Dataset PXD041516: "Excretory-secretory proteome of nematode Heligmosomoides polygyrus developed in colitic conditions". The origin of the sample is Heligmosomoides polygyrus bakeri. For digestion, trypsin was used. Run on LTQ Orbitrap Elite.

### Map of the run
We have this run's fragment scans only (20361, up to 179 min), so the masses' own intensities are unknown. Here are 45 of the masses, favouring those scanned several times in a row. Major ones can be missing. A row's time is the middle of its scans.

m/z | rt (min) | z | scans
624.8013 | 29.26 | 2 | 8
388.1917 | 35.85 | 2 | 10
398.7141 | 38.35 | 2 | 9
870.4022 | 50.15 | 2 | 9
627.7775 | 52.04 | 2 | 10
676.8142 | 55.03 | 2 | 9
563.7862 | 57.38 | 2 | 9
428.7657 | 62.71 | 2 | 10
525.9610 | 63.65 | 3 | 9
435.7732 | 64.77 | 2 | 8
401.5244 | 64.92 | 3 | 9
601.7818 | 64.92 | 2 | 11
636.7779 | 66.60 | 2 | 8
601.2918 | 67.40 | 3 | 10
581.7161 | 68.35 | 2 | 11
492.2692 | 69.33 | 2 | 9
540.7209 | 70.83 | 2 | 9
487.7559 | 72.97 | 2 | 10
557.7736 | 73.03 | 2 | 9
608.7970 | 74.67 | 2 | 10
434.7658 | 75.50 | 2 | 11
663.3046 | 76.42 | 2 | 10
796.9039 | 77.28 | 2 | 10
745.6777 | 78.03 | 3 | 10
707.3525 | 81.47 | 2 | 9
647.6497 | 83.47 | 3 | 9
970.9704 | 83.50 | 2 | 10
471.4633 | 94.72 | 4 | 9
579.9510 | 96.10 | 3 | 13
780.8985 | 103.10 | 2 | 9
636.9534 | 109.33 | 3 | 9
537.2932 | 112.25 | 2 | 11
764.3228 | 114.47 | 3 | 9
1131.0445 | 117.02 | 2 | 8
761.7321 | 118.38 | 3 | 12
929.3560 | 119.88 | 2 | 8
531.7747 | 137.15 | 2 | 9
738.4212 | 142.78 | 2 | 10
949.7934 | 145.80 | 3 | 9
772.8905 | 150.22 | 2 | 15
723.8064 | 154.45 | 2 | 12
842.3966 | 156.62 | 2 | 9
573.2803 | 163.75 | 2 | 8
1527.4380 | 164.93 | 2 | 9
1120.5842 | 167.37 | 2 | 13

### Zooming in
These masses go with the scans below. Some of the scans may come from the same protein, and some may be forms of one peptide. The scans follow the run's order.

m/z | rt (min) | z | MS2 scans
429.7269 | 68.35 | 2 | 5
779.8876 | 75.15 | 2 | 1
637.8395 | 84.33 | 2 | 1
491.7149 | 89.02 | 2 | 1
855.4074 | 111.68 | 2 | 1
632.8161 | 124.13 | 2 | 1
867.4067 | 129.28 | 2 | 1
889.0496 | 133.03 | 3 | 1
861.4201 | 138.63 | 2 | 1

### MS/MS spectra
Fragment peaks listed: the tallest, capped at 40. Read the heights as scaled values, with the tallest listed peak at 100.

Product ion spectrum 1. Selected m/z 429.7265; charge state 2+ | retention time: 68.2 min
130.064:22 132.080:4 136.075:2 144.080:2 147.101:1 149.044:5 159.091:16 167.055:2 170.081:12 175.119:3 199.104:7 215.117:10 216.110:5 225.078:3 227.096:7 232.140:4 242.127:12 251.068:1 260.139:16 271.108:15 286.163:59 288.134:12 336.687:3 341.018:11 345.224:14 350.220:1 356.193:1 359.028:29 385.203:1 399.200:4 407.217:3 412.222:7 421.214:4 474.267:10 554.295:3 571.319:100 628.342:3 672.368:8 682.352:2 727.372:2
What each peak is:
y1: 175.119
y2: 232.140
y3: 345.224
y4: 474.267
y5: 571.319
y5^2+: 286.163
y6: 672.368
y6^2+: 336.687
b2: 288.134
y2-17: 215.117
y5-17: 554.295
a2: 260.139
prec-17^2+: 421.214
W immonium: 159.091
Assignment: WTPELGR (confidence 0.99)
Protein: Sushi domain-containing protein (HPBE_LOCUS9434, A0A183FPB0)

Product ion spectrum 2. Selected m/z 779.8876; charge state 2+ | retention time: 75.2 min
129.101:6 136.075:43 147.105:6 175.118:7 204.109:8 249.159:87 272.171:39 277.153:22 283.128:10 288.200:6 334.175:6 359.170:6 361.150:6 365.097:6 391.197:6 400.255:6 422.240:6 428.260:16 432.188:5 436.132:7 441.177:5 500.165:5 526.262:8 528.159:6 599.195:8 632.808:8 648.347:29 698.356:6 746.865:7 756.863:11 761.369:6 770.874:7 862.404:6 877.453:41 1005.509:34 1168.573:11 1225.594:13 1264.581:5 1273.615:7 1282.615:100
What each peak is:
y1: 175.118
y2: 272.171
y4: 428.260
y6: 648.347
y8: 877.453
y9: 1005.509
y10: 1168.573
y11: 1225.594
y12: 1282.615
y13^2+: 698.356
b2: 277.153
b3: 334.175
b4: 391.197
y12-18^2+: 632.808
a2: 249.159
prec-18^2+: 770.874
Y immonium: 136.075
Assignment: YIGGYQTQGYGVPR (confidence 0.99)
Protein: DOMON domain-containing protein (HPBE_LOCUS16618, A0A3P8BLU1)

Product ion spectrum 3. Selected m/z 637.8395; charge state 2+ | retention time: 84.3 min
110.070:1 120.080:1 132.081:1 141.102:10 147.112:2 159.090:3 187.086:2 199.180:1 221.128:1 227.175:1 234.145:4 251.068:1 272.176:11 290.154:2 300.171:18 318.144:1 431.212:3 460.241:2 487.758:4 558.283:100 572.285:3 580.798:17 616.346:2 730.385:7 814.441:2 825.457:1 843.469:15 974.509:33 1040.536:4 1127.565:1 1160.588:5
What each peak is:
y1: 147.112
y2: 234.145
y4: 460.241
y5: 616.346
y6: 730.385
y7: 843.469
y8: 974.509
y8^2+: 487.758
y9: 1160.588
y9^2+: 580.798
b2: 300.171
b3: 431.212
b6: 814.441
b8: 1040.536
b9: 1127.565
y7-18: 825.457
y9-17^2+: 572.285
a2: 272.176
W immonium: 159.090
Assignment: IWMLNRPESK picked at isotope +1 (confidence 0.99)
Protein: glutathione transferase (HPBE_LOCUS4656, A0A3P7WLV8)

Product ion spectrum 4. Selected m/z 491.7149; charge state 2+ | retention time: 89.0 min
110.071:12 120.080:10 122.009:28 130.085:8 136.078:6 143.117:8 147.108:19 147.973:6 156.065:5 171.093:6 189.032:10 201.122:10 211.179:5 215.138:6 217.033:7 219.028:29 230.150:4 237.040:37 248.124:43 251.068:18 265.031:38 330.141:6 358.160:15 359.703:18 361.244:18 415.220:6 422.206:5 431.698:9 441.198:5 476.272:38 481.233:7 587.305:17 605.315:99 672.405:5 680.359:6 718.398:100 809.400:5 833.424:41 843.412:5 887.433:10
What each peak is:
y3: 361.244
y4: 476.272
y5: 605.315
y6: 718.398
y6^2+: 359.703
y7: 833.424
b2: 265.031
y1-17: 130.085
y2-18: 230.150
y5-18: 587.305
a1: 122.009
int(LT): 215.138
int(DIE): 358.160
Assignment: C[Methylthio]DIEDLTK (confidence 0.99)
Protein: Sushi domain-containing protein (HPBE_LOCUS9434, A0A183FPB0)

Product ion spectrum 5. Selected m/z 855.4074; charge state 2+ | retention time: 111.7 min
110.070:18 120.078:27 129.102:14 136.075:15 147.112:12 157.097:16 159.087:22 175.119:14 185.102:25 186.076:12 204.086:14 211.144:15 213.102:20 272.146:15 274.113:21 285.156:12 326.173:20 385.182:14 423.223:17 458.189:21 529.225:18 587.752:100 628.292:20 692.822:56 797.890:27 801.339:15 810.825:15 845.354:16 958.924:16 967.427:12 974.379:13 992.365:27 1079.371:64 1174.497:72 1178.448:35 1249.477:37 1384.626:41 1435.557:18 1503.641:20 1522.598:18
What each peak is: none made
Assignment: unidentified

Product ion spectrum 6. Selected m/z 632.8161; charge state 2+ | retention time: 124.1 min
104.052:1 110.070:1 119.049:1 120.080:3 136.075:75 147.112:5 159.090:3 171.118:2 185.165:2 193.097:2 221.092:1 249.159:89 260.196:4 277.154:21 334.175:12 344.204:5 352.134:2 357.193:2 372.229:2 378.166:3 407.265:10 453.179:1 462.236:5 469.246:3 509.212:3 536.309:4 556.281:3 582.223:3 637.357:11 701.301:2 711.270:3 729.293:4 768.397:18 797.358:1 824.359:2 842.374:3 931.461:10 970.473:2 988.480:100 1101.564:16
What each peak is:
y1: 147.112
y2: 260.196
y3: 407.265
y4: 536.309
y5: 637.357
y6: 768.397
y7: 931.461
y8: 988.480
y9: 1101.564
b2: 277.154
b3: 334.175
y8-18: 970.473
a2: 249.159
int(GY-28): 193.097
int(GY): 221.092
int(GYM): 352.134
int(TEF): 378.166
int(GYMT): 453.179
M immonium: 104.052
F immonium: 120.080
Y immonium: 136.075
Assignment: YLGYMTEFLK (confidence 0.99)
Protein: glutathione transferase (HPBE_LOCUS4656, A0A3P7WLV8)

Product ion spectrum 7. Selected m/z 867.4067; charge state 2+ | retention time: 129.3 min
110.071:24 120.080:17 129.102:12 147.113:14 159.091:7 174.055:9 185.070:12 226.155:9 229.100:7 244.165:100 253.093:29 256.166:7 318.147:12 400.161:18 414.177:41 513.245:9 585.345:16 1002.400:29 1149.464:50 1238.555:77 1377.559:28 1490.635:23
What each peak is:
y1: 147.113
y2: 244.165
y5: 585.345
b2: 253.093
b3: 400.161
b4: 513.245
b8: 1002.400
b9: 1149.464
b11: 1377.559
b12: 1490.635
y1-18: 129.102
y2-18: 226.155
int(PM): 229.100
H immonium: 110.071
F immonium: 120.080
Assignment: HDFINDMEFPMIPK (confidence 0.99)
Protein: 4-nitrophenylphosphatase (HPBE_LOCUS23733, A0A183GM13)

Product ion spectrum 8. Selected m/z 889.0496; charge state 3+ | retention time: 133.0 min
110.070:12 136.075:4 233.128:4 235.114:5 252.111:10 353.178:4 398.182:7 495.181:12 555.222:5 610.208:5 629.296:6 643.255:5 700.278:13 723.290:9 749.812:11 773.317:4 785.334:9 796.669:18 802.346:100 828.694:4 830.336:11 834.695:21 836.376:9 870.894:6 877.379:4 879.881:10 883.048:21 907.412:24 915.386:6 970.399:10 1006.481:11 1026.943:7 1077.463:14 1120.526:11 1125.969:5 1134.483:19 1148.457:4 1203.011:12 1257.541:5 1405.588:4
What each peak is:
y4: 495.181
y5: 610.208
y6: 723.290
y7: 836.376
y8: 907.412
y9: 1006.481
y10: 1120.526
y11^2+: 629.296
y17^2+: 970.399
y18^2+: 1026.943
y19^2+: 1077.463
y20^2+: 1134.483
y21^2+: 1203.011
y21^3+: 802.346
y22^3+: 834.695
b3: 398.182
b13^2+: 773.317
b14^2+: 830.336
b15^2+: 879.881
b16^2+: 915.386
y20-17^2+: 1125.969
a2: 233.128
prec-18^3+: 883.048
int(HN): 252.111
H immonium: 110.070
Y immonium: 136.075
Assignment: YPHNTIAEAFC[Methylthio]DHNVAIIDGNC[Methylthio]R (confidence 0.99)
Protein: Sushi domain-containing protein (HPBE_LOCUS9434, A0A183FPB0)

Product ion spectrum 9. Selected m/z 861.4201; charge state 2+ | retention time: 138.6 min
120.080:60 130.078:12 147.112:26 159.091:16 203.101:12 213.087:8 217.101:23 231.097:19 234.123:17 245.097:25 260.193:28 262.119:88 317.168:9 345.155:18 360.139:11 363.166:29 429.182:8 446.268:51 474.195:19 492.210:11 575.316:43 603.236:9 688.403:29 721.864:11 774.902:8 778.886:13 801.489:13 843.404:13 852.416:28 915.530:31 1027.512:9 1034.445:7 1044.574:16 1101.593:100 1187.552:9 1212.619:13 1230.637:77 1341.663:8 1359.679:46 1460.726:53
What each peak is:
y1: 147.112
y4: 575.316
y5: 688.403
y6: 801.489
y7: 915.530
y8: 1044.574
y9: 1101.593
y10: 1230.637
y11: 1359.679
y12: 1460.726
b2: 262.119
b3: 363.166
b4: 492.210
b9: 1034.445
y10-18: 1212.619
y11-18: 1341.663
y12-18^2+: 721.864
y13-18^2+: 778.886
b3-18: 345.155
b4-18: 474.195
b5-18: 603.236
a2: 234.123
prec-18^2+: 852.416
int(TE-28): 203.101
int(TE-18): 213.087
int(TE): 231.097
int(TEE): 360.139
F immonium: 120.080
W immonium: 159.091
Assignment: FNTEEGENLLEWIK (confidence 0.99)
Protein: Calponin-homology (CH) domain-containing protein (HPBE_LOCUS354, A0A183F2J2)

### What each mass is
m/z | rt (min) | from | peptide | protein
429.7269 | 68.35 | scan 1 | WTPELGR | Sushi domain-containing protein (A0A183FPB0)
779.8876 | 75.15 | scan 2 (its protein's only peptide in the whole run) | YIGGYQTQGYGVPR | DOMON domain-containing protein (A0A3P8BLU1) (rests on one peptide)
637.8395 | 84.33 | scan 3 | IWMLNRPESK picked at isotope +1 | glutathione transferase (A0A3P7WLV8)
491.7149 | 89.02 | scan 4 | C[Methylthio]DIEDLTK | Sushi domain-containing protein (A0A183FPB0)
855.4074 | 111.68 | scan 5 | no label | -
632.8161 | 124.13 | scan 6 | YLGYMTEFLK | glutathione transferase (A0A3P7WLV8)
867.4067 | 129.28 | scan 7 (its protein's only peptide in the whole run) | HDFINDMEFPMIPK | 4-nitrophenylphosphatase (A0A183GM13) (rests on one peptide)
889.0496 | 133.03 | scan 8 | YPHNTIAEAFC[Methylthio]DHNVAIIDGNC[Methylthio]R | Sushi domain-containing protein (A0A183FPB0)
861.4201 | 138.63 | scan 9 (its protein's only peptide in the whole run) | FNTEEGENLLEWIK | Calponin-homology (CH) domain-containing protein (A0A183F2J2) (rests on one peptide)

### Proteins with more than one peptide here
- Scans 1, 4 and 8: 3 peptides of Sushi domain-containing protein (HPBE_LOCUS9434, A0A183FPB0). These scans cover residues 82-104, 112-118 and 123-130 of its 191 residues.
- Scans 3 and 6: 2 peptides of glutathione transferase (HPBE_LOCUS4656, A0A3P7WLV8). These scans cover residues 124-133 and 188-197 of its 198 residues.